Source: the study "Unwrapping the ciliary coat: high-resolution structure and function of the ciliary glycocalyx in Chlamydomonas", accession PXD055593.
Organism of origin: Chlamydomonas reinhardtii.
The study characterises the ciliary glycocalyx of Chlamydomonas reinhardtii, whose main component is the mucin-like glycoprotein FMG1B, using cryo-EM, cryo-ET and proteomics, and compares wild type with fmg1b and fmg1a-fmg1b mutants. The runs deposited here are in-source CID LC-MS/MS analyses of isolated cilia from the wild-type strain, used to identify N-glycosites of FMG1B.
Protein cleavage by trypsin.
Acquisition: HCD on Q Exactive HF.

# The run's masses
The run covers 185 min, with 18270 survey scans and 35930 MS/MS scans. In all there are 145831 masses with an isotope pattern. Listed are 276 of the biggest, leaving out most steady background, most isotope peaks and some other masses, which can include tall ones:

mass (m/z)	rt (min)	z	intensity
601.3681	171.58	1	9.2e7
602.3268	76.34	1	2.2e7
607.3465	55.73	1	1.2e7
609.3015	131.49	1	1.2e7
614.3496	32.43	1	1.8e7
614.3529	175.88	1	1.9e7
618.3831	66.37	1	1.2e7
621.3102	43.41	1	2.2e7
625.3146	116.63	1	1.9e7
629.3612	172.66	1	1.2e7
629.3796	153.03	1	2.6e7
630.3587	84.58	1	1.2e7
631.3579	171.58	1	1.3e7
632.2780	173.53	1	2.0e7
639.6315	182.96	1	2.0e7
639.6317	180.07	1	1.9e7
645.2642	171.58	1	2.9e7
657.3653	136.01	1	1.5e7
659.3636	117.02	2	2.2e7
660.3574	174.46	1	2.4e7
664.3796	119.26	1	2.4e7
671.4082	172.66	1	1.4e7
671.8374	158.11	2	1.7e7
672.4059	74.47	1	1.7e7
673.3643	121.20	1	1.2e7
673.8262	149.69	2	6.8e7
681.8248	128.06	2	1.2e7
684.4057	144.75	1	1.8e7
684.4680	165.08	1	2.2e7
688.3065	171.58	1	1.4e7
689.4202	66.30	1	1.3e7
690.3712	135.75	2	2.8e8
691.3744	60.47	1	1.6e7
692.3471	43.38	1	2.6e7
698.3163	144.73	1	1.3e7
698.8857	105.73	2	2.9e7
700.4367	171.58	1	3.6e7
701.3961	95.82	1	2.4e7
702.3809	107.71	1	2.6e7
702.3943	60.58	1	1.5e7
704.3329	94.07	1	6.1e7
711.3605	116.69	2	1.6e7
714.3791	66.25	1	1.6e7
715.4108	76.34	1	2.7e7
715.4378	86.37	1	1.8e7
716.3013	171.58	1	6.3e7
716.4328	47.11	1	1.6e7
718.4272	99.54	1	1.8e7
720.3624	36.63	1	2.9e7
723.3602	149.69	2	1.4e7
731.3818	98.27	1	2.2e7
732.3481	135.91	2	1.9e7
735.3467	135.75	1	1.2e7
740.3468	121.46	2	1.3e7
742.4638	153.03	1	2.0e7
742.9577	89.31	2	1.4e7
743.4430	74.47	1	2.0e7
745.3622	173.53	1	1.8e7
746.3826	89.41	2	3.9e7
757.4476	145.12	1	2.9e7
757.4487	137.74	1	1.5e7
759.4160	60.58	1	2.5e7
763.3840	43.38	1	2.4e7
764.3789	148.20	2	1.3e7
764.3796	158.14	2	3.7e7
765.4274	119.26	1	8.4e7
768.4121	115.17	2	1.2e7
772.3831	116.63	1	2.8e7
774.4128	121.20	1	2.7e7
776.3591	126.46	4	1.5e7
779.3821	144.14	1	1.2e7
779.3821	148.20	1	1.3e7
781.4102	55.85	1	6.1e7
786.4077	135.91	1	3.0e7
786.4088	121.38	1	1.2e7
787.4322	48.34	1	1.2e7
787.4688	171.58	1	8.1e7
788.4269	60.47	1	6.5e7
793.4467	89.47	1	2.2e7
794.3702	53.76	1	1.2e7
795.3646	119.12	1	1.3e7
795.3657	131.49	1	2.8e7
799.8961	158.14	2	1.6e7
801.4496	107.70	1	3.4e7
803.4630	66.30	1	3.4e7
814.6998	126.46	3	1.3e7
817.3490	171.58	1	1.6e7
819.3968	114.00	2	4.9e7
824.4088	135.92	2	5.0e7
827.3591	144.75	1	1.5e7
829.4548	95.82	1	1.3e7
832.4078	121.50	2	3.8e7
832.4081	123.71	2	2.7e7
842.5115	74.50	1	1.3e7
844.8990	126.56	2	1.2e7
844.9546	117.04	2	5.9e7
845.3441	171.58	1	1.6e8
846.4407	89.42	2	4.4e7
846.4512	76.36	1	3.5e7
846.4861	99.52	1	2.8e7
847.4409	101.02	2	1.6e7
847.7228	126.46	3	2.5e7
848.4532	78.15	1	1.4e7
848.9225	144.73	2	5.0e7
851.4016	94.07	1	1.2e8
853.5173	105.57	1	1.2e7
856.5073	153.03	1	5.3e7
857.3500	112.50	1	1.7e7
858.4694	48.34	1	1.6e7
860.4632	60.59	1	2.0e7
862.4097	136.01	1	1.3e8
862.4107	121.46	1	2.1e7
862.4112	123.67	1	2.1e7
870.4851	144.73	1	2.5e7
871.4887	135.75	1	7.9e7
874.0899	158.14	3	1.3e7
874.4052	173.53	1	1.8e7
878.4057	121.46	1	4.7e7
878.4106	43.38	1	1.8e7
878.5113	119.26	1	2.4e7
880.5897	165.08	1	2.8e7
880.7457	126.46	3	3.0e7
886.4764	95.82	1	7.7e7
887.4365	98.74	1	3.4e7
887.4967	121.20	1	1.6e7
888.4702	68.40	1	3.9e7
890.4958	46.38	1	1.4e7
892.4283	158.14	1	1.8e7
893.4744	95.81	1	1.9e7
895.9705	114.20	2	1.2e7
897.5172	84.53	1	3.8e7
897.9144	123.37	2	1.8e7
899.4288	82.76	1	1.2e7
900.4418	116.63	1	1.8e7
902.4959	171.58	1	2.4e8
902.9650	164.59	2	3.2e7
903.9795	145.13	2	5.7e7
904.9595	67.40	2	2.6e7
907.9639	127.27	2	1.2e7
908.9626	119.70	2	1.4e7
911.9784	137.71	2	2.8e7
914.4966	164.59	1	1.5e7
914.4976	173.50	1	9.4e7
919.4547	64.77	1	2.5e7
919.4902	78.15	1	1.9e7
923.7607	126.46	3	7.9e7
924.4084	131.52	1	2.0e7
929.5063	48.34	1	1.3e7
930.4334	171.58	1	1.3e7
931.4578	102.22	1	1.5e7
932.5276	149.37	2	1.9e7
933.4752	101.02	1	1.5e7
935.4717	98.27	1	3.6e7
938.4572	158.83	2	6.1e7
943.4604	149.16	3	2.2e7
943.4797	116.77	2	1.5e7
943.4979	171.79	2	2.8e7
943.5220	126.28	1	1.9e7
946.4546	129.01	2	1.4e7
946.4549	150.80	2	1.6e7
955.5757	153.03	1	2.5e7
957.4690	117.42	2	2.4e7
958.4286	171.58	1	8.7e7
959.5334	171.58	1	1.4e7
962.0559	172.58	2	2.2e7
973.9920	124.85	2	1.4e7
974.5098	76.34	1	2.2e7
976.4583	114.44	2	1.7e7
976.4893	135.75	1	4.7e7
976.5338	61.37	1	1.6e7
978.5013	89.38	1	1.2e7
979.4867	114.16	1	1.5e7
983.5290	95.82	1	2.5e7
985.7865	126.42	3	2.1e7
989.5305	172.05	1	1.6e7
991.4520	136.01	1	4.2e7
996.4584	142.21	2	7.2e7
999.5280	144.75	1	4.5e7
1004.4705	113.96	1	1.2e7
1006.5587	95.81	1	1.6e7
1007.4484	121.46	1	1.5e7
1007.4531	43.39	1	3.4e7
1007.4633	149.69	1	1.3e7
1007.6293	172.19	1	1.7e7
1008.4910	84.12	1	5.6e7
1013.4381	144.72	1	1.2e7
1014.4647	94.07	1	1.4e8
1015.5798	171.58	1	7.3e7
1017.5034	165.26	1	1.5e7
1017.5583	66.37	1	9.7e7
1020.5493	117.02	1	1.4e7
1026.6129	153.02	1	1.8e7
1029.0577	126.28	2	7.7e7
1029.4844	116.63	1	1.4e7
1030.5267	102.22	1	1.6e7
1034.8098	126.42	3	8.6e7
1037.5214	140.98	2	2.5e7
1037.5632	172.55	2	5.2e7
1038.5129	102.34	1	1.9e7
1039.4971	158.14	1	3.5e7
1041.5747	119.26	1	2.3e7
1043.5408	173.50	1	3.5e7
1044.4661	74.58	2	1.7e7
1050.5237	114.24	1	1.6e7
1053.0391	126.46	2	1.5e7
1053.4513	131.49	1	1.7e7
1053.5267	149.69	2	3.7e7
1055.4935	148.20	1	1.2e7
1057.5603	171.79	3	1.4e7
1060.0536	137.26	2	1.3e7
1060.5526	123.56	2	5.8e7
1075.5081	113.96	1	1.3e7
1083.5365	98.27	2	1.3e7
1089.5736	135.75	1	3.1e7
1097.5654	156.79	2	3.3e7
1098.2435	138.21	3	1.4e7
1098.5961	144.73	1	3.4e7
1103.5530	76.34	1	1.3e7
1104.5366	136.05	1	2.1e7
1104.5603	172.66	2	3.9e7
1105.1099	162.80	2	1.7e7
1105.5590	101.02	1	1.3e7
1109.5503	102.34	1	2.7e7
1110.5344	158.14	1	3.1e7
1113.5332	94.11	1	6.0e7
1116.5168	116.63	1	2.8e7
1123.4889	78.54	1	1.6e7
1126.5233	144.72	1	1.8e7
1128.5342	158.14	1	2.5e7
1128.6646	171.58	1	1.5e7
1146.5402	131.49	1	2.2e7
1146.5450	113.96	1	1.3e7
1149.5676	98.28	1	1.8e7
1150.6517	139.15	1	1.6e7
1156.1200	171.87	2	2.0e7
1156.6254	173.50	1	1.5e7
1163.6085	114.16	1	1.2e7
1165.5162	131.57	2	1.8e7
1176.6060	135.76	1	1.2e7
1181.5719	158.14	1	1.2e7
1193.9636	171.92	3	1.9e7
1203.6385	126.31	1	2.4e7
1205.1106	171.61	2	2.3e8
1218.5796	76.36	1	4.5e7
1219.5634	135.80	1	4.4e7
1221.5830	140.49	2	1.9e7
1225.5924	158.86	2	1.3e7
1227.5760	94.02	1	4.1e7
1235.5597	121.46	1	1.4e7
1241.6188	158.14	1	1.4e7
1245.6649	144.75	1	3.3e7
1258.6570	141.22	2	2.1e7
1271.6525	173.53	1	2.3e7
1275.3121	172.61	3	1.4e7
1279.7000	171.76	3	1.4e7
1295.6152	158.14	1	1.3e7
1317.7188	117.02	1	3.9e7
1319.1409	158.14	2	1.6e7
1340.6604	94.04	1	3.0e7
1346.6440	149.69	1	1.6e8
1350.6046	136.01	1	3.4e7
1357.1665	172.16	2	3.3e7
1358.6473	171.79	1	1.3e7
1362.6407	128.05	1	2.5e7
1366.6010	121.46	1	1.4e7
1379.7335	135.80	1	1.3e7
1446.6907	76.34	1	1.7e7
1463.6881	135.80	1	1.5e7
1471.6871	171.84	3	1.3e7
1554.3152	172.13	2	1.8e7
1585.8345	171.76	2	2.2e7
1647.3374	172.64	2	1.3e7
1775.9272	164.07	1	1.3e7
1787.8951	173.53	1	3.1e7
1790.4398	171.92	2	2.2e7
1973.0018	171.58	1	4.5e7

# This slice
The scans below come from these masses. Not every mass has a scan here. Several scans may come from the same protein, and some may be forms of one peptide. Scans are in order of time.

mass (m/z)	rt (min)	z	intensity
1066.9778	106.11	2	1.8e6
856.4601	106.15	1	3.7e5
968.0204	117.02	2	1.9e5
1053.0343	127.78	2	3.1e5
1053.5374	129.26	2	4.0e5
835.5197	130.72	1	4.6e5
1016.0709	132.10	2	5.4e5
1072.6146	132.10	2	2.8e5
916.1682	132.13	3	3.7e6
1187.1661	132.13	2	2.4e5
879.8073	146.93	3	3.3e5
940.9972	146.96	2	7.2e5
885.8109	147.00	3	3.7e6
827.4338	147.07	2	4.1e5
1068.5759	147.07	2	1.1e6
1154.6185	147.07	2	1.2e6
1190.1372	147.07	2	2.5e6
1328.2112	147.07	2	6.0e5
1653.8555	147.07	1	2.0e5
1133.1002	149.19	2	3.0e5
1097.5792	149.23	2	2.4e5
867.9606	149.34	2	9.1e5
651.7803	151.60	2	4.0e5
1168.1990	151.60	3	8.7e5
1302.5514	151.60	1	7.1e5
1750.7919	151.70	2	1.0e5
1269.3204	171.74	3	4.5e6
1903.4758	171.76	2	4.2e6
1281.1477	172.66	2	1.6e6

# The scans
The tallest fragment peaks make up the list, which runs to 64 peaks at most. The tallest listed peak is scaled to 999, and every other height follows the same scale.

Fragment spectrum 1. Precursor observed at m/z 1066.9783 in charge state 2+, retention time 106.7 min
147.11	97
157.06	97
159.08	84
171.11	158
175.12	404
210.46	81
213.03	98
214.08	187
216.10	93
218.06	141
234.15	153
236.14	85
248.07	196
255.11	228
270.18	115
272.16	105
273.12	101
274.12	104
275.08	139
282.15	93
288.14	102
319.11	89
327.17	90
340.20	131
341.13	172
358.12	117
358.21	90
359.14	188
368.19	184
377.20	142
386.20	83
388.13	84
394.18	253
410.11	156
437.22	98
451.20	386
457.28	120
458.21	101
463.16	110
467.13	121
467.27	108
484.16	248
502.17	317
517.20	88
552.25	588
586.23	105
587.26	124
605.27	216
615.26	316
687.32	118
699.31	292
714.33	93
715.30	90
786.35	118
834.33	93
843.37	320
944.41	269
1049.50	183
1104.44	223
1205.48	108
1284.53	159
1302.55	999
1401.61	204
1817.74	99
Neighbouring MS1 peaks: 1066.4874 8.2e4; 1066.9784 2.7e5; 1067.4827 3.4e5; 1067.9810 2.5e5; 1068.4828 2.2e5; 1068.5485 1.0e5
Assignment: SC(+57.02)GGTGLVVPTC(+57.02)TGSFTGC(+57.02)SK (very high)
Explained peaks: [(147.11, "y(1)"), (159.08, "internal GT"), (171.11, "internal GL"), (216.10, "internal GGT"), (218.06, "internal C(+57.02)G"), (234.15, "y(2)"), (248.07, "b(2)"), (270.18, "internal GLV"), (272.16, "internal TGL"), (273.12, "internal GGTG"), (275.08, "internal C(+57.02)GG"), (319.11, "internal C(+57.02)TG"), (341.13, "internal PTC(+57.02)-H2O"), (359.14, "internal PTC(+57.02)"), (394.18, "y(3)"), (451.20, "y(4)"), (463.16, "b(5)"), (502.17, "b(6)-H2O"), (517.20, "internal PTC(+57.02)TG"), (552.25, "y(5)"), (615.26, "b(7)-H2O"), (699.31, "y(6)"), (714.33, "b(8)-H2O"), (786.35, "y(7)"), (843.37, "y(8)"), (944.41, "y(9)"), (1104.44, "y(10)"), (1284.53, "y(12)-H2O"), (1302.55, "y(12)"), (1401.61, "y(13)")]

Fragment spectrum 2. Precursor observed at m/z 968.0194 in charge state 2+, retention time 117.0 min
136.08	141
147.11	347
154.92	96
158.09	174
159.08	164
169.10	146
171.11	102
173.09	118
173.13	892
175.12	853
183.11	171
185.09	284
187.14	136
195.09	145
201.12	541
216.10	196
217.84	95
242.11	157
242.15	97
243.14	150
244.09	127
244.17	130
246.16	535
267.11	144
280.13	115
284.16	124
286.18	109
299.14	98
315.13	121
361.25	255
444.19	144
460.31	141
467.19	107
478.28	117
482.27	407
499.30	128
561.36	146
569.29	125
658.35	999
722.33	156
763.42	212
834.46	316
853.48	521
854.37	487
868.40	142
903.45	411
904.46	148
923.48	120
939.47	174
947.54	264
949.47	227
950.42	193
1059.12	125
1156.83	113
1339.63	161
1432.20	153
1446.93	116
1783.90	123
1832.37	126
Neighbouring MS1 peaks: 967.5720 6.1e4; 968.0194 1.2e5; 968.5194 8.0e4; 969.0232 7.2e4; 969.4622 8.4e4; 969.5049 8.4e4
Assignment: TVTGTTNEALLASDTVTLK (high)
Explained peaks: [(147.11, "y(1)"), (173.13, "a(2)"), (183.11, "b(2)-H2O"), (201.12, "b(2)"), (284.16, "b(3)-H2O"), (315.13, "internal NEA"), (361.25, "y(3)"), (460.31, "y(4)"), (561.36, "y(5)"), (763.42, "y(7)"), (834.46, "y(8)"), (947.54, "y(9)")]

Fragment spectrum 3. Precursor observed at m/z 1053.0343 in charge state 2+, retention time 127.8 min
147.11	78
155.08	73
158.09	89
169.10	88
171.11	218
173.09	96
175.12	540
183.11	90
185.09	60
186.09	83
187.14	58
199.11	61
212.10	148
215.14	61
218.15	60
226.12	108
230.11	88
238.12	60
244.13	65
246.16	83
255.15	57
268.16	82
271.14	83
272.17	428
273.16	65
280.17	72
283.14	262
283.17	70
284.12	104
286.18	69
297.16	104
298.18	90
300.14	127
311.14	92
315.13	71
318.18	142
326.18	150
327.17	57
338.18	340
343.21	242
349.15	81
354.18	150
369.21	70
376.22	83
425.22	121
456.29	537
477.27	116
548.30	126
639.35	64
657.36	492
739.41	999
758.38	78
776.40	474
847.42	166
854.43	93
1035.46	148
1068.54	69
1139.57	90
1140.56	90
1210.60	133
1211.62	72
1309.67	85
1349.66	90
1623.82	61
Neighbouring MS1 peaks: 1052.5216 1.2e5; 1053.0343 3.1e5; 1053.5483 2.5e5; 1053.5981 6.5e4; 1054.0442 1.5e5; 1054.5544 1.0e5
Assignment: AAQTALTVGSTAWAPMATGTAK (high)
Explained peaks: [(147.11, "y(1)"), (212.10, "internal ATG-H2O"), (218.15, "y(2)"), (226.12, "internal VGS-H2O"), (230.11, "internal ATG"), (244.13, "internal VGS"), (268.16, "internal TAL-H2O"), (271.14, "b(3)"), (286.18, "internal TAL"), (300.14, "internal APM"), (354.18, "b(4)-H2O"), (376.22, "y(4)"), (425.22, "b(5)-H2O"), (477.27, "y(5)"), (548.30, "y(6)"), (639.35, "b(7)-H2O"), (657.36, "b(7)"), (739.41, "b(8)-NH3"), (758.38, "y(8)-H2O"), (776.40, "y(8)"), (847.42, "y(9)"), (1349.66, "y(14)")]

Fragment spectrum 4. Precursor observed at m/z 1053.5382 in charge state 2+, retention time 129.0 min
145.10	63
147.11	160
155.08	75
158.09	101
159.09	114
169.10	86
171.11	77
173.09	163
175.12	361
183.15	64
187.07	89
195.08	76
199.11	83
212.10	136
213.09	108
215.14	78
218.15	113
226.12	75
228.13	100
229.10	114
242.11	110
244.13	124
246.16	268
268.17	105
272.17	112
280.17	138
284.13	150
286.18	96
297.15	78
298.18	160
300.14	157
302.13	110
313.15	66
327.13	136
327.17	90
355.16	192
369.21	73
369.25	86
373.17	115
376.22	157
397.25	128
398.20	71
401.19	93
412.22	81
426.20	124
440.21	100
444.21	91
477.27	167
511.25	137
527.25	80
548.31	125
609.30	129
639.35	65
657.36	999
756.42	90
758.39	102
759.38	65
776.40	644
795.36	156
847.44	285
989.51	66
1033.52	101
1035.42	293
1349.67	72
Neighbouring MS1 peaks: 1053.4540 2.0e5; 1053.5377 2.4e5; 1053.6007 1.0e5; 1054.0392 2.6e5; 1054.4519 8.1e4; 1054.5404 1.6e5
Against scan 3, this peptide measures about 1.01 Da heavier. Shared peaks include that scan's y(1), y(2), y(4), y(5), y(6), y(8) and y(9).
Assignment: AAQ(+0.98)TALTVGSTAWAPMATGTAK (high)
Explained peaks: [(147.11, "y(1)"), (159.09, "immonium W"), (218.15, "y(2)"), (244.13, "a(3)"), (268.17, "internal TAL-H2O"), (284.13, "internal AQ(+0.98)T-H2O"), (286.18, "internal TAL"), (300.14, "internal APM"), (302.13, "internal AQ(+0.98)T"), (355.16, "b(4)-H2O"), (373.17, "b(4)"), (376.22, "y(4)"), (401.19, "internal PMAT"), (426.20, "b(5)-H2O"), (444.21, "b(5)"), (477.27, "y(5)"), (548.31, "y(6)"), (758.39, "y(8)-H2O"), (776.40, "y(8)"), (847.44, "y(9)"), (1033.52, "y(10)")]

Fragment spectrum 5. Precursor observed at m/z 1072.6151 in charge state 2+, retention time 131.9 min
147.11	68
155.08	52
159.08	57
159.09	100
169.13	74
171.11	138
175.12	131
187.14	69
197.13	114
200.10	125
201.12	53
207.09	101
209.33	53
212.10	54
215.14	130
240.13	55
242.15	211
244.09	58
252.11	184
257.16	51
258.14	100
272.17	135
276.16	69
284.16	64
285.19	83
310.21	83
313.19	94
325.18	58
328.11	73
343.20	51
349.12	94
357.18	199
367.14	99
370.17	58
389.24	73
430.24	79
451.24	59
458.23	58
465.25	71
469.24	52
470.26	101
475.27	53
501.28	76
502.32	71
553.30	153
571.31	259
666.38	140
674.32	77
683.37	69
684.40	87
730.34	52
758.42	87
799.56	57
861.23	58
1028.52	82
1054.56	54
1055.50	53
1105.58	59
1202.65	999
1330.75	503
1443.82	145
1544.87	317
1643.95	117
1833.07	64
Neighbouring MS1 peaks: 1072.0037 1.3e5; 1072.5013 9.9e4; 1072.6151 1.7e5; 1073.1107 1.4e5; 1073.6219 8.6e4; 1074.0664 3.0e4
Assignment: IGAASTVTIKPTFVSAVATGPR (very high)
Explained peaks: [(155.08, "internal GP"), (159.08, "internal AS"), (171.11, "b(2)"), (175.12, "y(1)"), (187.14, "internal TI-CO"), (197.13, "internal TI-H2O"), (200.10, "internal GAA"), (201.12, "internal TV"), (215.14, "internal TI"), (240.13, "internal VSA-H2O"), (242.15, "b(3)"), (258.14, "internal VSA"), (272.17, "y(2)"), (285.19, "a(4)"), (313.19, "b(4)"), (343.20, "internal AVAT"), (430.24, "y(4)"), (553.30, "y(11)++"), (683.37, "b(8)-H2O"), (758.42, "y(8)"), (1202.65, "y(12)"), (1330.75, "y(13)"), (1443.82, "y(14)"), (1544.87, "b(16)"), (1643.95, "b(17)")]

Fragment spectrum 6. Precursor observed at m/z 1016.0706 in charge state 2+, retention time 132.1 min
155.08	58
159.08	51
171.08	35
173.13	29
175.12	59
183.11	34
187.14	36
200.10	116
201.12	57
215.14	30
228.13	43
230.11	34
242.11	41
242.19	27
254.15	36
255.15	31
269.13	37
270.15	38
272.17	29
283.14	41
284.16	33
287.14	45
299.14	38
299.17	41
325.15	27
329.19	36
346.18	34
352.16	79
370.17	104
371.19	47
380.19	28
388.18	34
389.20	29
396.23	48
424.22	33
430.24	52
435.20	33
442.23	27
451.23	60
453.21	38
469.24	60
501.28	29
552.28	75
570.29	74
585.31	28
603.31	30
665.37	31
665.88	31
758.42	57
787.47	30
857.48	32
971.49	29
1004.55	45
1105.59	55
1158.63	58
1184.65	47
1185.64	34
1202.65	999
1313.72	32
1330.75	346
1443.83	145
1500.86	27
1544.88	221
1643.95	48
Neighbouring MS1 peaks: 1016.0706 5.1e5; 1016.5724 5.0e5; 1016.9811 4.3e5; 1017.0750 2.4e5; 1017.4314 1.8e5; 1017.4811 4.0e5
Relative to scan 5, the neutral mass is about 113.09 Da lighter. The two peak together, so the shorter may have broken off the longer in the ion source. Shared peaks include scan 5's y(1), y(2), y(4), y(8), y(12), y(13) and y(14). Shifted by that mass: scan 5's b(4) to 200.10 (b(3) here).
Assignment: GAASTVTIKPTFVSAVATGPR (very high)
Explained peaks: [(155.08, "internal GP"), (159.08, "internal AS"), (173.13, "internal TV-CO"), (175.12, "y(1)"), (183.11, "internal TV-H2O"), (187.14, "internal TI-CO"), (200.10, "b(3)"), (201.12, "internal TV"), (215.14, "internal TI"), (230.11, "internal AAS"), (242.19, "internal IK"), (255.15, "y(2)-NH3"), (269.13, "b(4)-H2O"), (272.17, "y(2)"), (287.14, "b(4)"), (329.19, "y(3)"), (346.18, "internal PTF"), (370.17, "b(5)-H2O"), (388.18, "b(5)"), (389.20, "internal STVT"), (430.24, "y(4)"), (469.24, "b(6)-H2O"), (501.28, "y(5)"), (570.29, "b(7)-H2O"), (603.31, "internal PTFVSA"), (665.88, "y(13)++"), (758.42, "y(8)"), (857.48, "y(9)"), (1004.55, "y(10)"), (1105.59, "y(11)"), (1184.65, "y(12)-H2O"), (1185.64, "y(12)-NH3"), (1202.65, "y(12)"), (1313.72, "y(13)-NH3"), (1330.75, "y(13)"), (1443.83, "y(14)"), (1544.88, "y(15)"), (1643.95, "y(16)")]

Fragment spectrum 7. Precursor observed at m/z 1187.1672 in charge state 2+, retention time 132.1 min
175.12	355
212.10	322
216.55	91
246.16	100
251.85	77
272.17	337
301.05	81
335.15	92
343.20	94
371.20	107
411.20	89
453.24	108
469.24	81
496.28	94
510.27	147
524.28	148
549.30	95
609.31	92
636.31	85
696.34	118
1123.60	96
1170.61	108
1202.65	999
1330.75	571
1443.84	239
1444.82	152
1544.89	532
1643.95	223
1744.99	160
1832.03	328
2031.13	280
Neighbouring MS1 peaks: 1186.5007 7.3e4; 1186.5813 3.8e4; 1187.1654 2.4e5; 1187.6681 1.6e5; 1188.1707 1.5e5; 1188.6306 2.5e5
Relative to scan 5, this peptide measures about 229.10 Da heavier. The peaks in common include that scan's y(1), y(2), y(12), y(13) and y(14).
Assignment: GTAIGAASTVTIKPTFVSAVATGPR (high)
Explained peaks: [(175.12, "y(1)"), (212.10, "b(3)-H2O"), (272.17, "y(2)"), (343.20, "b(4)"), (453.24, "b(6)-H2O"), (524.28, "b(7)-H2O"), (1202.65, "y(12)"), (1330.75, "y(13)"), (1443.84, "y(14)"), (1544.89, "y(15)"), (1643.95, "y(16)"), (1744.99, "y(17)"), (1832.03, "y(18)"), (2031.13, "y(21)")]

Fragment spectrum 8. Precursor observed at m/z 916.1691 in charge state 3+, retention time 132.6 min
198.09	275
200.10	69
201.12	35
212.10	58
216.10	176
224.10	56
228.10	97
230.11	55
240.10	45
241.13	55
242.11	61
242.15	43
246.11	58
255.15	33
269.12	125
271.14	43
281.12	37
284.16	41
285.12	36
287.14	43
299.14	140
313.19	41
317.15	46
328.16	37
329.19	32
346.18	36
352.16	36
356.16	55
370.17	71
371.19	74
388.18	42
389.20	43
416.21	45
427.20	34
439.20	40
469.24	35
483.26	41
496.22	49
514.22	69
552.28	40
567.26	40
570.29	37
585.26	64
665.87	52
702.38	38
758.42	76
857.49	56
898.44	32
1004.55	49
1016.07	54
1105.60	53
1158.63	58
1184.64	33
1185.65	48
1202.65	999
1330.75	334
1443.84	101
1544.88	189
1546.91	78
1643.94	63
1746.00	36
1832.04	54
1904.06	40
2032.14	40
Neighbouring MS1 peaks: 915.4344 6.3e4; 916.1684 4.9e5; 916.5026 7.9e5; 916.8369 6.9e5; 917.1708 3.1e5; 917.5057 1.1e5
Against scan 7, the neutral mass is about 373.17 Da heavier. The two peak together, so the shorter may have broken off the longer in the ion source. Shared peaks include scan 7's y(12), y(13), y(14), y(15), y(16) and y(18).
Assignment: AGSASGTAIGAASTVTIKPTFVSAVATGPR (very high)
Explained peaks: [(198.09, "b(3)-H2O"), (200.10, "internal GAA"), (201.12, "internal TV"), (212.10, "internal GTA-H2O"), (216.10, "b(3)"), (228.10, "internal SAS-H2O"), (230.11, "internal GTA"), (242.15, "internal AIG"), (246.11, "internal SAS"), (255.15, "y(2)-NH3"), (269.12, "b(4)-H2O"), (287.14, "b(4)"), (313.19, "internal AIGA"), (317.15, "internal ASGT"), (328.16, "internal PTF-H2O"), (329.19, "y(3)"), (346.18, "internal PTF"), (356.16, "b(5)-H2O"), (371.19, "y(8)-NH3++"), (389.20, "internal STVT"), (514.22, "b(7)-H2O"), (585.26, "b(8)-H2O"), (665.87, "y(13)++"), (758.42, "y(8)"), (857.49, "y(9)"), (1004.55, "y(10)"), (1016.07, "y(21)++"), (1105.60, "y(11)"), (1158.63, "y(24)++"), (1184.64, "y(12)-H2O"), (1202.65, "y(12)"), (1330.75, "y(13)"), (1443.84, "y(14)"), (1544.88, "y(15)"), (1643.94, "y(16)"), (1832.04, "y(18)")]

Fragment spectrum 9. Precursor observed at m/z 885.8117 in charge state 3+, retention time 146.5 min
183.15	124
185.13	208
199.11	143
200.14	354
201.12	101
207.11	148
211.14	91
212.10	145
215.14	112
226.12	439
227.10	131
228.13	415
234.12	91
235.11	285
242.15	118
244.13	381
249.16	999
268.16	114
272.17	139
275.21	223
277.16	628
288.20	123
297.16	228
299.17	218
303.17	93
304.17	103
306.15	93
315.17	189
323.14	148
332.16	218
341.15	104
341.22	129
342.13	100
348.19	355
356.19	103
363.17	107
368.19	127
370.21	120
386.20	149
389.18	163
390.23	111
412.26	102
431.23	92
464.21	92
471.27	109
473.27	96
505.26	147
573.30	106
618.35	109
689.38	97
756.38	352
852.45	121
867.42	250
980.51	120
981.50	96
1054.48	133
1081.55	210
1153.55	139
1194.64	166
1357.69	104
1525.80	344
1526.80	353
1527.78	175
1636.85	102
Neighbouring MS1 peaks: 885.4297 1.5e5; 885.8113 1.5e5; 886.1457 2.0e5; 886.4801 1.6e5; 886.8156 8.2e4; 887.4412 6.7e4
Assignment: IYAATAAINIQPAYLTGAYAIDDKK (very high)
Explained peaks: [(244.13, "y(4)-H2O++"), (249.16, "a(2)"), (275.21, "y(2)"), (277.16, "b(2)"), (297.16, "internal QPA"), (299.17, "internal AIN"), (306.15, "internal YAA"), (315.17, "internal AATA"), (332.16, "internal PAY"), (341.22, "internal INI"), (348.19, "b(3)"), (356.19, "internal NIQ"), (363.17, "internal GAYA"), (370.21, "internal AAIN"), (390.23, "y(3)"), (412.26, "internal AINI"), (505.26, "y(4)"), (573.30, "b(6)-H2O"), (618.35, "y(5)"), (689.38, "y(6)"), (852.45, "y(7)"), (980.51, "y(9)"), (1081.55, "y(10)"), (1194.64, "y(11)"), (1357.69, "y(12)"), (1525.80, "y(14)"), (1526.80, "y(14) isotope"), (1636.85, "y(15)-NH3")]

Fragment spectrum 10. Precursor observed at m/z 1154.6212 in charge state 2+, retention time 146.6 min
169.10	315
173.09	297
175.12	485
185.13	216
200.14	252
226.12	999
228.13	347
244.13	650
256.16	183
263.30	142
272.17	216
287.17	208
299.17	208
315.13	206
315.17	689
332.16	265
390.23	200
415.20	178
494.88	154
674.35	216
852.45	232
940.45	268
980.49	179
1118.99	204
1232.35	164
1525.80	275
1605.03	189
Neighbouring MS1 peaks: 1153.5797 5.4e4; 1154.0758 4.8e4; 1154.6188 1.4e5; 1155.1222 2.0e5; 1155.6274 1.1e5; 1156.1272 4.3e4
Against scan 9, the neutral mass is about 347.19 Da lighter. The peaks in common include scan 9's y(3), y(7), y(9) and y(14).
Assignment: ATAAINIQPAYLTGAYAIDDKK (high)
Explained peaks: [(169.10, "internal PA"), (173.09, "b(2)"), (185.13, "internal AI"), (200.14, "internal IN-CO"), (226.12, "b(3)-H2O"), (228.13, "internal IN"), (244.13, "b(3)"), (256.16, "internal AAI"), (287.17, "a(4)"), (299.17, "internal AIN"), (315.17, "b(4)"), (332.16, "internal PAY"), (390.23, "y(3)"), (852.45, "y(7)"), (980.49, "y(9)"), (1525.80, "y(14)")]

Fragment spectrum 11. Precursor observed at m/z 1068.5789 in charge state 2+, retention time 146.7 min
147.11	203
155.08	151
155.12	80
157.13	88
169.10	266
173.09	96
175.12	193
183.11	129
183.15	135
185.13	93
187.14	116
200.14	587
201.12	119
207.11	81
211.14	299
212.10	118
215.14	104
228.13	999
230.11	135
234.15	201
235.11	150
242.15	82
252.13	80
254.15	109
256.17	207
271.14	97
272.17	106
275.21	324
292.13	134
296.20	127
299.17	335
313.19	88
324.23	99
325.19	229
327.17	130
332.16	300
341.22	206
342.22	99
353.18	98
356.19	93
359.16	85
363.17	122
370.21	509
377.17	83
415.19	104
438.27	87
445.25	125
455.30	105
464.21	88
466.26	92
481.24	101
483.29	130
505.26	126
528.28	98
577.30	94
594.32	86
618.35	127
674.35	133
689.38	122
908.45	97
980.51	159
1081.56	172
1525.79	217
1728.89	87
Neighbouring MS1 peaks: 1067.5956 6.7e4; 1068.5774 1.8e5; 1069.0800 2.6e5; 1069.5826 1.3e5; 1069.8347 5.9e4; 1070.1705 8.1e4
Against scan 9, the neutral mass is about 519.27 Da lighter. Recurring here: scan 9's y(2), y(4), y(5), y(6), y(9), y(10) and y(14).
Assignment: AAINIQPAYLTGAYAIDDKK (very high)
Explained peaks: [(147.11, "y(1)"), (212.10, "internal TGA-H2O"), (230.11, "internal TGA"), (256.17, "b(3)"), (275.21, "y(2)"), (292.13, "internal GAY"), (299.17, "internal AIN"), (332.16, "internal PAY"), (341.22, "internal INI"), (342.22, "a(4)"), (353.18, "b(4)-NH3"), (356.19, "internal NIQ"), (359.16, "internal DDK"), (363.17, "internal GAYA"), (370.21, "b(4)"), (445.25, "internal PAYL"), (455.30, "a(5)"), (466.26, "b(5)-NH3"), (483.29, "b(5)"), (505.26, "y(4)"), (594.32, "b(6)-NH3"), (618.35, "y(5)"), (689.38, "y(6)"), (980.51, "y(9)"), (1081.56, "y(10)"), (1525.79, "y(14)"), (1728.89, "b(17)-H2O")]

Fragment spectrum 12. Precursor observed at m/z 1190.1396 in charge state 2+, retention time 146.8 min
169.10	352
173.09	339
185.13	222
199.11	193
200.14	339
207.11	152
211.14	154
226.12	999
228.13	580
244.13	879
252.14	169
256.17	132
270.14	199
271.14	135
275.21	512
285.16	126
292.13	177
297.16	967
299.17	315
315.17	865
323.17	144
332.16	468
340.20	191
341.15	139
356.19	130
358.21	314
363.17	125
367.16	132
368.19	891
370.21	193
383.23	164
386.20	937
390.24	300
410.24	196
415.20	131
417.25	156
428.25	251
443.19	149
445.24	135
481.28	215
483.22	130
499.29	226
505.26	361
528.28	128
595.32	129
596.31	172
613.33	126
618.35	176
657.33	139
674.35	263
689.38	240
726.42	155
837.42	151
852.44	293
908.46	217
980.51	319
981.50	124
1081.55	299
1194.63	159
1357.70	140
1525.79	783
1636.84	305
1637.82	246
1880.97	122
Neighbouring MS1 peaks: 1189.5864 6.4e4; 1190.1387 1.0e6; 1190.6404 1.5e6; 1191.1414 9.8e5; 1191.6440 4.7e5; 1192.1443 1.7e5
Against scan 10, the neutral mass is about 71.04 Da heavier. The two peak together, so the shorter may have broken off the longer in the ion source. The peaks in common include scan 10's y(3), y(7), y(9) and y(14). Moved by the same mass: scan 10's b(2) to 244.13 (b(3) here), b(3) to 315.17 (b(4) here), b(4) to 386.20 (b(5) here).
Assignment: AATAAINIQPAYLTGAYAIDDKK (very high)
Explained peaks: [(169.10, "internal PA"), (173.09, "internal AT"), (185.13, "internal AI"), (200.14, "internal IN-CO"), (226.12, "b(3)-H2O"), (228.13, "internal IN"), (244.13, "b(3)"), (256.17, "internal AAI"), (275.21, "y(2)"), (292.13, "internal GAY"), (297.16, "b(4)-H2O"), (299.17, "internal AIN"), (315.17, "b(4)"), (332.16, "internal PAY"), (356.19, "internal NIQ"), (358.21, "a(5)"), (363.17, "internal GAYA"), (368.19, "b(5)-H2O"), (370.21, "internal AAIN"), (386.20, "b(5)"), (390.24, "y(3)"), (410.24, "internal IQPA"), (445.24, "internal PAYL"), (481.28, "b(6)-H2O"), (499.29, "b(6)"), (505.26, "y(4)"), (595.32, "b(7)-H2O"), (596.31, "b(7)-NH3"), (613.33, "b(7)"), (618.35, "y(5)"), (689.38, "y(6)"), (726.42, "b(8)"), (852.44, "y(7)"), (980.51, "y(9)"), (1081.55, "y(10)"), (1194.63, "y(11)"), (1357.70, "y(12)"), (1525.79, "y(14)"), (1636.84, "y(15)-NH3"), (1880.97, "y(17)")]

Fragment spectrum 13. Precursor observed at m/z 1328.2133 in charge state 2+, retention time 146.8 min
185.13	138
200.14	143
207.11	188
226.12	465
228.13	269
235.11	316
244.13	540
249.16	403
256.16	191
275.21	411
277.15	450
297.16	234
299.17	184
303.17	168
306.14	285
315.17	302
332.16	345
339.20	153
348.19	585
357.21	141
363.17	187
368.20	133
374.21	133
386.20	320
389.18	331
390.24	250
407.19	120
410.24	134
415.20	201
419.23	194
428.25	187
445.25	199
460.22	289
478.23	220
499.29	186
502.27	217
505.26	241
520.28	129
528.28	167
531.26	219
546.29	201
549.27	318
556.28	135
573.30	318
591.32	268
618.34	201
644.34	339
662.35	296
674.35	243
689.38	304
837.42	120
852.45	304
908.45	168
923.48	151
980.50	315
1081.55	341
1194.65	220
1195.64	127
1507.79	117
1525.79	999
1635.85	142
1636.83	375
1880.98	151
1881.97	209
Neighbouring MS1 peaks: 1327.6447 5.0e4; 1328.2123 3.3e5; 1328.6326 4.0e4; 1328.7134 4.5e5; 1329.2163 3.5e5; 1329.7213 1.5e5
Same neutral mass as scan 9, at another charge and at about the same time. The peaks in common include that scan's y(3), y(4), y(5), y(6), y(7), y(9), y(10) and y(14).
Assignment: IYAATAAINIQPAYLTGAYAIDDKK (very high)
Explained peaks: [(185.13, "internal AI"), (200.14, "internal IN-CO"), (207.11, "internal YA-CO"), (226.12, "internal QP"), (228.13, "internal IN"), (235.11, "internal YA"), (244.13, "internal DK"), (249.16, "a(2)"), (256.16, "internal AAI"), (275.21, "y(2)"), (277.15, "b(2)"), (297.16, "internal QPA"), (299.17, "internal AIN"), (306.14, "internal YAA"), (315.17, "internal AATA"), (332.16, "internal PAY"), (339.20, "internal IQP"), (348.19, "b(3)"), (357.21, "internal TAAI"), (363.17, "internal GAYA"), (390.24, "y(3)"), (407.19, "internal YAAT"), (410.24, "internal IQPA"), (419.23, "b(4)"), (445.25, "internal PAYL"), (460.22, "internal QPAY"), (502.27, "b(5)-H2O"), (505.26, "y(4)"), (520.28, "b(5)"), (546.29, "internal PAYLT"), (573.30, "b(6)-H2O"), (591.32, "b(6)"), (618.34, "y(5)"), (644.34, "b(7)-H2O"), (662.35, "b(7)"), (689.38, "y(6)"), (852.45, "y(7)"), (923.48, "y(8)"), (980.50, "y(9)"), (1081.55, "y(10)"), (1507.79, "y(14)-H2O"), (1525.79, "y(14)"), (1635.85, "y(15)-H2O"), (1636.83, "y(15)-NH3"), (1880.98, "y(17)"), (1881.97, "y(17) isotope")]

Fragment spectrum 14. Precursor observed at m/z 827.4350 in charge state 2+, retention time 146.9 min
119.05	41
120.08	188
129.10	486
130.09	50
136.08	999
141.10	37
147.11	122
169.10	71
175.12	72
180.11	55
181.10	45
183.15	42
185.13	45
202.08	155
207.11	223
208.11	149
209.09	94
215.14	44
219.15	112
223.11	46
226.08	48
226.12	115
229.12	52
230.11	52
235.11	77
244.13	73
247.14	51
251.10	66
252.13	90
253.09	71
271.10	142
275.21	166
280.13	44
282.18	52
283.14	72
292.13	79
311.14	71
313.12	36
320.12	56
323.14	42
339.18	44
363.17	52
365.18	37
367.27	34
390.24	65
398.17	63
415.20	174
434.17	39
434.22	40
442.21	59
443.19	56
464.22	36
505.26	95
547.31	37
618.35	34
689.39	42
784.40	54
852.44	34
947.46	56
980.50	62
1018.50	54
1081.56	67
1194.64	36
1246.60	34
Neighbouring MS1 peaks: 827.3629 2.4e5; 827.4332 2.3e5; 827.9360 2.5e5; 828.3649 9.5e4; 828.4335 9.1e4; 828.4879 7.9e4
Against scan 11, this peptide measures about 482.29 Da lighter. The two peak together, so the shorter may have broken off the longer in the ion source. The peaks in common include scan 11's y(1), y(2), y(4), y(5), y(6), y(9) and y(10).
Assignment: QPAYLTGAYAIDDKK (very high)
Explained peaks: [(129.10, "y(1)-H2O"), (130.09, "y(1)-NH3"), (136.08, "immonium Y"), (141.10, "internal PA-CO"), (147.11, "y(1)"), (169.10, "internal PA"), (185.13, "internal AI"), (207.11, "internal AY-CO"), (208.11, "b(2)-H2O"), (209.09, "b(2)-NH3"), (215.14, "internal LT"), (226.12, "b(2)"), (229.12, "internal ID"), (230.11, "internal TGA"), (235.11, "internal AY"), (244.13, "internal DK"), (275.21, "y(2)"), (280.13, "b(3)-NH3"), (292.13, "internal GAY"), (363.17, "internal GAYA"), (390.24, "y(3)"), (442.21, "b(4)-H2O"), (443.19, "b(4)-NH3"), (505.26, "y(4)"), (618.35, "y(5)"), (689.39, "y(6)"), (784.40, "b(8)-H2O"), (852.44, "y(7)"), (947.46, "b(9)-H2O"), (980.50, "y(9)"), (1018.50, "b(10)-H2O"), (1081.56, "y(10)"), (1194.64, "y(11)"), (1246.60, "b(12)-H2O")]

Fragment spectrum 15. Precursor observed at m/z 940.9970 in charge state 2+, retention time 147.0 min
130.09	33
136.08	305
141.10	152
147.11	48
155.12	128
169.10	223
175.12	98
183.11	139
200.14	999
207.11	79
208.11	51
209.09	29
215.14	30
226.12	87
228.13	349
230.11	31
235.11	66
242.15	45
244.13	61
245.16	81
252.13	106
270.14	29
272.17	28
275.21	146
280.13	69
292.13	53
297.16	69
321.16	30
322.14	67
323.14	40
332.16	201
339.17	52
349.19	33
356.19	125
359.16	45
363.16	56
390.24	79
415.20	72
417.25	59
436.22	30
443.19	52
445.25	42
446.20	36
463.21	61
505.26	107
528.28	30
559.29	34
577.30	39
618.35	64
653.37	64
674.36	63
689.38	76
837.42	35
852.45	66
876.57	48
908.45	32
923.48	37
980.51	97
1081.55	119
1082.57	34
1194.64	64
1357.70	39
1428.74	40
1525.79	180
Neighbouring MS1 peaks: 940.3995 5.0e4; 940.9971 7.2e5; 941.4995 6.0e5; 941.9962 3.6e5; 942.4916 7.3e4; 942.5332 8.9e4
Compared with scan 14, the neutral mass is about 227.12 Da heavier. The peaks in common include that scan's y(3), y(4), y(5), y(6), y(7), y(9), y(10) and y(11).
Assignment: NIQPAYLTGAYAIDDKK (very high)
Explained peaks: [(130.09, "y(1)-NH3"), (136.08, "immonium Y"), (141.10, "internal PA-CO"), (147.11, "y(1)"), (169.10, "internal PA"), (200.14, "a(2)"), (207.11, "internal AY-CO"), (215.14, "internal LT"), (226.12, "internal QP"), (228.13, "b(2)"), (230.11, "internal TGA"), (235.11, "internal AY"), (242.15, "internal IQ"), (244.13, "internal DK"), (275.21, "y(2)"), (292.13, "internal GAY"), (297.16, "internal QPA"), (332.16, "internal PAY"), (339.17, "b(3)-NH3"), (356.19, "b(3)"), (359.16, "internal DDK"), (363.16, "internal GAYA"), (390.24, "y(3)"), (436.22, "b(4)-NH3"), (445.25, "internal PAYL"), (505.26, "y(4)"), (618.35, "y(5)"), (689.38, "y(6)"), (852.45, "y(7)"), (923.48, "y(8)"), (980.51, "y(9)"), (1081.55, "y(10)"), (1194.64, "y(11)"), (1357.70, "y(12)"), (1428.74, "y(13)"), (1525.79, "y(14)")]

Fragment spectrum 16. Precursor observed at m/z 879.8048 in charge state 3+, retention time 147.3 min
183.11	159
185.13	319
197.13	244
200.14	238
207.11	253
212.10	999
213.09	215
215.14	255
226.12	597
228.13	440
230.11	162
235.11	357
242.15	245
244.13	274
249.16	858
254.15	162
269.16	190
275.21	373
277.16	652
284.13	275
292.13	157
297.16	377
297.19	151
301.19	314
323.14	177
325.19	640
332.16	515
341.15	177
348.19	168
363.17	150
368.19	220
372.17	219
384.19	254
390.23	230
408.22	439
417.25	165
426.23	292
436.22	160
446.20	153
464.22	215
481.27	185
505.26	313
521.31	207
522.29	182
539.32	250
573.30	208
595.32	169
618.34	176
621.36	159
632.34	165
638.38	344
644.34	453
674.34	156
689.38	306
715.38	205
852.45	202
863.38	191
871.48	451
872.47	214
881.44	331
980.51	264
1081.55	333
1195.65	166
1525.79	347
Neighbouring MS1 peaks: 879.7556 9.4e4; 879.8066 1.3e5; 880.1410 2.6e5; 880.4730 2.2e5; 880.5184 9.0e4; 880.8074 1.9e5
Relative to scan 13, the neutral mass is about 18.02 Da lighter. Shared peaks include scan 13's y(3), y(4), y(5), y(6), y(7), y(9), y(10) and y(14). Shifted by that mass: scan 13's b(6) to 573.30, b(7) to 644.34.
Assignment: IYAAT(-18.01)AAINIQPAYLTGAYAIDDKK (moderate)
Explained peaks: [(212.10, "internal TGA-H2O"), (226.12, "internal AAT(-18.01)"), (230.11, "internal TGA"), (244.13, "y(4)-H2O++"), (249.16, "a(2)"), (275.21, "y(2)"), (277.16, "b(2)"), (292.13, "internal GAY"), (297.16, "internal QPA"), (332.16, "internal PAY"), (348.19, "b(3)"), (363.17, "internal GAYA"), (390.23, "y(3)"), (505.26, "y(4)"), (573.30, "b(6)"), (618.34, "y(5)"), (644.34, "b(7)"), (689.38, "y(6)"), (852.45, "y(7)"), (980.51, "y(9)"), (1081.55, "y(10)"), (1525.79, "y(14)")]

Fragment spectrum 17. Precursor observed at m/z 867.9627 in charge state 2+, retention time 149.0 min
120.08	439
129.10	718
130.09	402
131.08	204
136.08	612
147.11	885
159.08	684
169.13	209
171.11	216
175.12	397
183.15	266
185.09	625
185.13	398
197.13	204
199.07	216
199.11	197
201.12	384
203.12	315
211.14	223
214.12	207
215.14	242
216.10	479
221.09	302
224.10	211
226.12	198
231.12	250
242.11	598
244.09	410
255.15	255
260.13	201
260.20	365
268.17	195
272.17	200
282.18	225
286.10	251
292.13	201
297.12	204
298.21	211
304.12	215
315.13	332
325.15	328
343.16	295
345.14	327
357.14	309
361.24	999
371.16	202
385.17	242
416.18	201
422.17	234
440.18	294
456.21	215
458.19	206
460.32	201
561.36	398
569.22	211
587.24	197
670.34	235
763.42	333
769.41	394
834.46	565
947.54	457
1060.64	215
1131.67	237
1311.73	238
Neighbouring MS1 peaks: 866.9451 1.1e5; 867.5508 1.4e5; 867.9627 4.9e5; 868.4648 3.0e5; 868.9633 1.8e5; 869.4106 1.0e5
Compared with scan 2, the neutral mass is about 200.11 Da lighter. Recurring here: scan 2's y(1), y(3), y(4), y(5), y(7), y(8) and y(9).
Assignment: TGTTNEALLASDTVTLK (very high)
Explained peaks: [(129.10, "y(1)-H2O"), (130.09, "y(1)-NH3"), (131.08, "a(2)"), (147.11, "y(1)"), (159.08, "b(2)"), (242.11, "b(3)-H2O"), (260.13, "b(3)"), (260.20, "y(2)"), (286.10, "internal SDT-H2O"), (297.12, "internal NEA-H2O"), (298.21, "internal ALL"), (304.12, "internal SDT"), (315.13, "internal NEA"), (343.16, "b(4)-H2O"), (345.14, "internal TNE"), (361.24, "y(3)"), (416.18, "internal TNEA"), (458.19, "b(5)-NH3"), (460.32, "y(4)"), (561.36, "y(5)"), (587.24, "b(6)-NH3"), (763.42, "y(7)"), (834.46, "y(8)"), (947.54, "y(9)"), (1060.64, "y(10)"), (1131.67, "y(11)")]

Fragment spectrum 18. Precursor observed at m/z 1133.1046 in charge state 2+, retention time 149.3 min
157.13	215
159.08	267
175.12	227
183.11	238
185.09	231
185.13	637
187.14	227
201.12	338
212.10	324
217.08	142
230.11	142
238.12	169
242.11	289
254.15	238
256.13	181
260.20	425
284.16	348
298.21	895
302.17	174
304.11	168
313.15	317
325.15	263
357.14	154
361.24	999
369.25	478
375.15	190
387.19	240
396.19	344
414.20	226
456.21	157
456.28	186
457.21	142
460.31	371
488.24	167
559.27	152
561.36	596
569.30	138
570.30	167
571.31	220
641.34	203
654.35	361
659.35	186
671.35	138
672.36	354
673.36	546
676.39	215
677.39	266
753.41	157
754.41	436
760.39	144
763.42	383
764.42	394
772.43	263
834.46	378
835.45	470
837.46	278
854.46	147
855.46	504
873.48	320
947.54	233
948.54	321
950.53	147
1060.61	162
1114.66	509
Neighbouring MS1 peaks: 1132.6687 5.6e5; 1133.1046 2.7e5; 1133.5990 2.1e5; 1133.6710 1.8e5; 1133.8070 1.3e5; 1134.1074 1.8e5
Against scan 2, this peptide measures about 330.17 Da heavier. Shared peaks include scan 2's y(3), y(4), y(5), y(7), y(8) and y(9).
Assignment: ASATTVTGTTNEALLASDTVTLK (very high)
Explained peaks: [(159.08, "b(2)"), (212.10, "b(3)-H2O"), (230.11, "b(3)"), (260.20, "y(2)"), (284.16, "internal TTV-H2O"), (298.21, "internal ALL"), (302.17, "internal TTV"), (304.11, "internal SDT"), (313.15, "b(4)-H2O"), (361.24, "y(3)"), (369.25, "internal ALLA"), (375.15, "internal ASDT"), (387.19, "internal LASD"), (414.20, "b(5)-H2O"), (460.31, "y(4)"), (561.36, "y(5)"), (676.39, "y(6)"), (763.42, "y(7)"), (834.46, "y(8)"), (947.54, "y(9)")]

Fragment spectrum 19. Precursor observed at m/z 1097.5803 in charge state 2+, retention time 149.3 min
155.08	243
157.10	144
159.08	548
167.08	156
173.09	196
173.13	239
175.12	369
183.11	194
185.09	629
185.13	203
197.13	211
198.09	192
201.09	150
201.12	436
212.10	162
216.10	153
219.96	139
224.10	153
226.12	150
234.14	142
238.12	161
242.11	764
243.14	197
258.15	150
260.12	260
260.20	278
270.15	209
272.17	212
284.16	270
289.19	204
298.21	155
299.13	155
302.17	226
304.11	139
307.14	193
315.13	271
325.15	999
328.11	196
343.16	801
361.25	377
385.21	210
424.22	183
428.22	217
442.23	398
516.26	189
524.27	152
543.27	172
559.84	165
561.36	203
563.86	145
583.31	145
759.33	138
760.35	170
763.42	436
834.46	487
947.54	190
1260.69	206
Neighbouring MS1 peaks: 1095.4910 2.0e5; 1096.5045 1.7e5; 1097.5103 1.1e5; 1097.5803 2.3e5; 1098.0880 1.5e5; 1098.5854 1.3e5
Against scan 18, the neutral mass is about 71.05 Da lighter. Recurring here: scan 18's y(2), y(3), y(5), y(7), y(8) and y(9).
Assignment: SATTVTGTTNEALLASDTVTLK (high)
Explained peaks: [(159.08, "b(2)"), (242.11, "b(3)-H2O"), (258.15, "internal VTG"), (260.12, "b(3)"), (260.20, "y(2)"), (284.16, "internal TTV-H2O"), (298.21, "internal ALL"), (302.17, "internal TTV"), (304.11, "internal SDT"), (315.13, "internal NEA"), (343.16, "b(4)-H2O"), (361.25, "y(3)"), (428.22, "internal NEAL"), (442.23, "b(5)-H2O"), (543.27, "b(6)-H2O"), (561.36, "y(5)"), (763.42, "y(7)"), (834.46, "y(8)"), (947.54, "y(9)")]

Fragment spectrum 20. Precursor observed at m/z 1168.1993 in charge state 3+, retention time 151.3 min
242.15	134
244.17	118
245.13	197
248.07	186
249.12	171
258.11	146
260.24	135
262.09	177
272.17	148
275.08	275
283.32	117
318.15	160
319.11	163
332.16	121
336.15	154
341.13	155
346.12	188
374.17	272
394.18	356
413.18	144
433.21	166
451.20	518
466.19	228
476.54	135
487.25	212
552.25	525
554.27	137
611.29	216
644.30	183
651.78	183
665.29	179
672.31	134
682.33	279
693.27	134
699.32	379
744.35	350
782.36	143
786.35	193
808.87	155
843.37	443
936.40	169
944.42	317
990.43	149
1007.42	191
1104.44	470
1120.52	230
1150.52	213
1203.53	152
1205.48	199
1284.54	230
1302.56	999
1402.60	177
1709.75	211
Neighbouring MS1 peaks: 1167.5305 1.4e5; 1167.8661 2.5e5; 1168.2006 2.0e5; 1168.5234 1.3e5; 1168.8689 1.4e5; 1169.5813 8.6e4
Assignment: SPFTGTANC(+57.02)AITFSC(+57.02)GGTGLVVPTC(+57.02)TGSFTGC(+57.02)SK as its M+2 isotope (high)
Explained peaks: [(245.13, "internal PF"), (248.07, "internal SC(+57.02)"), (249.12, "internal FT"), (262.09, "internal TC(+57.02)"), (275.08, "internal NC(+57.02)"), (318.15, "internal TFS-H2O"), (319.11, "internal C(+57.02)TG"), (332.16, "b(3)"), (336.15, "internal TFS"), (346.12, "internal ANC(+57.02)"), (394.18, "y(3)"), (413.18, "y(8)-H2O++"), (433.21, "b(4)"), (451.20, "y(4)"), (552.25, "y(5)"), (644.30, "b(7)-H2O"), (651.78, "y(12)++"), (699.32, "y(6)"), (786.35, "y(7)"), (843.37, "y(8)"), (936.40, "b(9)"), (944.42, "y(9)"), (1007.42, "b(10)"), (1104.44, "y(10)"), (1120.52, "b(11)"), (1203.53, "b(12)-H2O"), (1205.48, "y(11)"), (1284.54, "y(12)-H2O"), (1302.56, "y(12)")]

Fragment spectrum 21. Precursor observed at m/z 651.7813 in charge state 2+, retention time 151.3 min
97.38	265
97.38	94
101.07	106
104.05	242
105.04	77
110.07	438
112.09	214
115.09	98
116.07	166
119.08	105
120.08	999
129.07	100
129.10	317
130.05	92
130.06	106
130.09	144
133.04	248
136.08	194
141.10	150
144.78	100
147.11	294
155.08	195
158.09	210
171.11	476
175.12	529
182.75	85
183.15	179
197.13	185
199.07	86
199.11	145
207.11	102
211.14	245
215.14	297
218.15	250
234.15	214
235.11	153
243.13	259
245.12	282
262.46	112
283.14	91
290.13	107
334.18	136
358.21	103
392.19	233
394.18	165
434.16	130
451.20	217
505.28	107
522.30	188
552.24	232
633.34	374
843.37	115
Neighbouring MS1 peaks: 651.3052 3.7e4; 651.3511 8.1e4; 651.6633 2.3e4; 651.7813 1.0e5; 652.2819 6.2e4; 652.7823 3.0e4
Relative to scan 1, the neutral mass is about 830.39 Da lighter. Shared peaks include that scan's y(1), y(2), y(3), y(4), y(5) and y(8).
Assignment: PTC(+57.02)TGSFTGC(+57.02)SK (very high)
Explained peaks: [(120.08, "immonium F"), (129.10, "y(1)-H2O"), (130.09, "y(1)-NH3"), (133.04, "immonium C(cam)"), (147.11, "y(1)"), (171.11, "a(2)"), (199.11, "b(2)"), (234.15, "y(2)"), (394.18, "y(3)"), (451.20, "y(4)"), (552.24, "y(5)"), (843.37, "y(8)")]

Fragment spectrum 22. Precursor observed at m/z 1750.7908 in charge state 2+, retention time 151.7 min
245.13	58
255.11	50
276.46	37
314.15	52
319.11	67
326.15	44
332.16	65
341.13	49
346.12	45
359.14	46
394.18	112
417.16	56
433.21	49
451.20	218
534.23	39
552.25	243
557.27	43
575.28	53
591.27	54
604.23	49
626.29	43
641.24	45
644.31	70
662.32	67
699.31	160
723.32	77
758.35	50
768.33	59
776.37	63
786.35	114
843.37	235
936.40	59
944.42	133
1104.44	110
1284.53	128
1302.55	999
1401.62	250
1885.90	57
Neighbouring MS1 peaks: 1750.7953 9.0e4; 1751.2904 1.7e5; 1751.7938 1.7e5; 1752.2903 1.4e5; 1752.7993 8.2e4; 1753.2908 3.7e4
Relative to scan 1, the neutral mass is about 1367.62 Da heavier. Recurring here: that scan's y(5), y(6), y(7), y(8), y(9), y(10), y(12) and y(13).
Assignment: SPFTGTANC(+57.02)AITFSC(+57.02)GGTGLVVPTC(+57.02)TGSFTGC(+57.02)SK (very high)
Explained peaks: [(245.13, "internal PF"), (314.15, "b(3)-H2O"), (319.11, "internal C(+57.02)TG"), (332.16, "b(3)"), (341.13, "internal PTC(+57.02)-H2O"), (346.12, "internal ANC(+57.02)"), (359.14, "internal PTC(+57.02)"), (394.18, "y(3)"), (417.16, "internal ANC(+57.02)A"), (433.21, "b(4)"), (451.20, "y(4)"), (534.23, "y(5)-H2O"), (552.25, "y(5)"), (575.28, "internal PFTGTA"), (591.27, "b(6)"), (644.31, "b(7)-H2O"), (662.32, "b(7)"), (699.31, "y(6)"), (758.35, "b(8)-H2O"), (768.33, "y(7)-H2O"), (776.37, "b(8)"), (786.35, "y(7)"), (843.37, "y(8)"), (936.40, "b(9)"), (944.42, "y(9)"), (1104.44, "y(10)"), (1284.53, "y(12)-H2O"), (1302.55, "y(12)"), (1401.62, "y(13)"), (1885.90, "y(19)")]

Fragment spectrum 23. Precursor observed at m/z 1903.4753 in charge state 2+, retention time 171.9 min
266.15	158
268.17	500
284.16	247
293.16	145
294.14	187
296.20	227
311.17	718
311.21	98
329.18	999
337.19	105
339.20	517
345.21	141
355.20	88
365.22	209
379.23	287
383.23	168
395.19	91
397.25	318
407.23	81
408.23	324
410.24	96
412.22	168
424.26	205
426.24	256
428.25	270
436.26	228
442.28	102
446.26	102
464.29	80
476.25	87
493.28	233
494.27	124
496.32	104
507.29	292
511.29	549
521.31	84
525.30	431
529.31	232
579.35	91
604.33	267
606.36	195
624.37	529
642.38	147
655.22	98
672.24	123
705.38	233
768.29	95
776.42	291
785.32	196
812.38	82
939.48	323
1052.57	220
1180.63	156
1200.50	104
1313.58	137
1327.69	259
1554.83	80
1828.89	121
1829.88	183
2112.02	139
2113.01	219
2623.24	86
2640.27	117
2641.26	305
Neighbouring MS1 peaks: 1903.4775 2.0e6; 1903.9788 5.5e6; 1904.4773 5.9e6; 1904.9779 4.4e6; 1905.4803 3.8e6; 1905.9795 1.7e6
Assignment: SLQVTLPVAASVPSSGLSPADC(+57.02)NNIFQLYATGTTTPK (high)
Explained peaks: [(266.15, "internal SVP-H2O"), (268.17, "internal PVA"), (284.16, "internal SVP"), (311.17, "b(3)-H2O"), (329.18, "b(3)"), (339.20, "internal PVAA"), (345.21, "y(3)"), (355.20, "internal ASVP"), (410.24, "b(4)-H2O"), (426.24, "internal PVAAS"), (428.25, "b(4)"), (446.26, "y(4)"), (476.25, "internal QLYA"), (511.29, "b(5)-H2O"), (525.30, "internal PVAASV"), (604.33, "y(6)"), (624.37, "b(6)-H2O"), (642.38, "b(6)"), (672.24, "internal PADC(+57.02)NN"), (705.38, "y(7)"), (776.42, "y(8)"), (939.48, "y(9)"), (1052.57, "y(10)"), (1180.63, "y(11)"), (1327.69, "y(12)"), (1554.83, "y(14)"), (1828.89, "y(16)"), (1829.88, "y(16) isotope"), (2112.02, "y(19)"), (2623.24, "y(25)-NH3"), (2640.27, "y(25)"), (2641.26, "y(25) isotope")]

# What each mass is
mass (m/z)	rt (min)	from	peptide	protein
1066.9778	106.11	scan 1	SC(+57.02)GGTGLVVPTC(+57.02)TGSFTGC(+57.02)SK	Uncharacterized protein (A0A2K3DCH9)
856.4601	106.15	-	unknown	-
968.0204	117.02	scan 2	TVTGTTNEALLASDTVTLK	Uncharacterized protein (A0A2K3DCH9)
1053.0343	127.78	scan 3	AAQTALTVGSTAWAPMATGTAK	Uncharacterized protein (A0A2K3DCH9)
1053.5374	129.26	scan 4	AAQ(+0.98)TALTVGSTAWAPMATGTAK	Uncharacterized protein (A0A2K3DCH9)
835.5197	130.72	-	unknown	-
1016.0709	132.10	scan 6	GAASTVTIKPTFVSAVATGPR	Uncharacterized protein (A0A2K3DCH9)
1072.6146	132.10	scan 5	IGAASTVTIKPTFVSAVATGPR	Uncharacterized protein (A0A2K3DCH9)
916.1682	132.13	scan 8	AGSASGTAIGAASTVTIKPTFVSAVATGPR	Uncharacterized protein (A0A2K3DCH9)
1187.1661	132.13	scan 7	GTAIGAASTVTIKPTFVSAVATGPR	Uncharacterized protein (A0A2K3DCH9)
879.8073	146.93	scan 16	IYAAT(-18.01)AAINIQPAYLTGAYAIDDKK (uncertain)	Uncharacterized protein (A0A2K3DCH9), if the peptide is right
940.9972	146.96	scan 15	NIQPAYLTGAYAIDDKK	Uncharacterized protein (A0A2K3DCH9)
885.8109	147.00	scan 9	IYAATAAINIQPAYLTGAYAIDDKK	Uncharacterized protein (A0A2K3DCH9)
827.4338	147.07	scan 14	QPAYLTGAYAIDDKK	Uncharacterized protein (A0A2K3DCH9)
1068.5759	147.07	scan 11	AAINIQPAYLTGAYAIDDKK	Uncharacterized protein (A0A2K3DCH9)
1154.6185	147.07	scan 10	ATAAINIQPAYLTGAYAIDDKK	Uncharacterized protein (A0A2K3DCH9)
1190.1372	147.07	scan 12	AATAAINIQPAYLTGAYAIDDKK	Uncharacterized protein (A0A2K3DCH9)
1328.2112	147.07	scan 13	IYAATAAINIQPAYLTGAYAIDDKK	Uncharacterized protein (A0A2K3DCH9)
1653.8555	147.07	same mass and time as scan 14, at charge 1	QPAYLTGAYAIDDKK	Uncharacterized protein (A0A2K3DCH9)
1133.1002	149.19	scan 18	ASATTVTGTTNEALLASDTVTLK	Uncharacterized protein (A0A2K3DCH9)
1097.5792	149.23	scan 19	SATTVTGTTNEALLASDTVTLK	Uncharacterized protein (A0A2K3DCH9)
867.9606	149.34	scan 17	TGTTNEALLASDTVTLK	Uncharacterized protein (A0A2K3DCH9)
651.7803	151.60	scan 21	PTC(+57.02)TGSFTGC(+57.02)SK	Uncharacterized protein (A0A2K3DCH9)
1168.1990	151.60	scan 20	SPFTGTANC(+57.02)AITFSC(+57.02)GGTGLVVPTC(+57.02)TGSFTGC(+57.02)SK as its M+2 isotope	Uncharacterized protein (A0A2K3DCH9)
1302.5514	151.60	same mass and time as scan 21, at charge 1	PTC(+57.02)TGSFTGC(+57.02)SK	Uncharacterized protein (A0A2K3DCH9)
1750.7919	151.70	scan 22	SPFTGTANC(+57.02)AITFSC(+57.02)GGTGLVVPTC(+57.02)TGSFTGC(+57.02)SK	Uncharacterized protein (A0A2K3DCH9)
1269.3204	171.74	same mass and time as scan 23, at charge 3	SLQVTLPVAASVPSSGLSPADC(+57.02)NNIFQLYATGTTTPK	Uncharacterized protein (A0A2K3DCH9)
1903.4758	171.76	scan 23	SLQVTLPVAASVPSSGLSPADC(+57.02)NNIFQLYATGTTTPK	Uncharacterized protein (A0A2K3DCH9)
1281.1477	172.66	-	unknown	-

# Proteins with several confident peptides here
- Scans 1, 2, 3, 4, 5, 6, 7, 8, 9, 10, 11, 12, 13, 14, 15, 17, 18, 19, 20, 21, 22 and 23: 19 peptides of Uncharacterized protein (CHLRE_09g392867v5, A0A2K3DCH9). These scans cover residues 1641-1663, 1677-1701, 1765-1786, 1878-1907, 2110-2143 and 2253-2289 of its 4389 residues. Scan 16 may belong here too.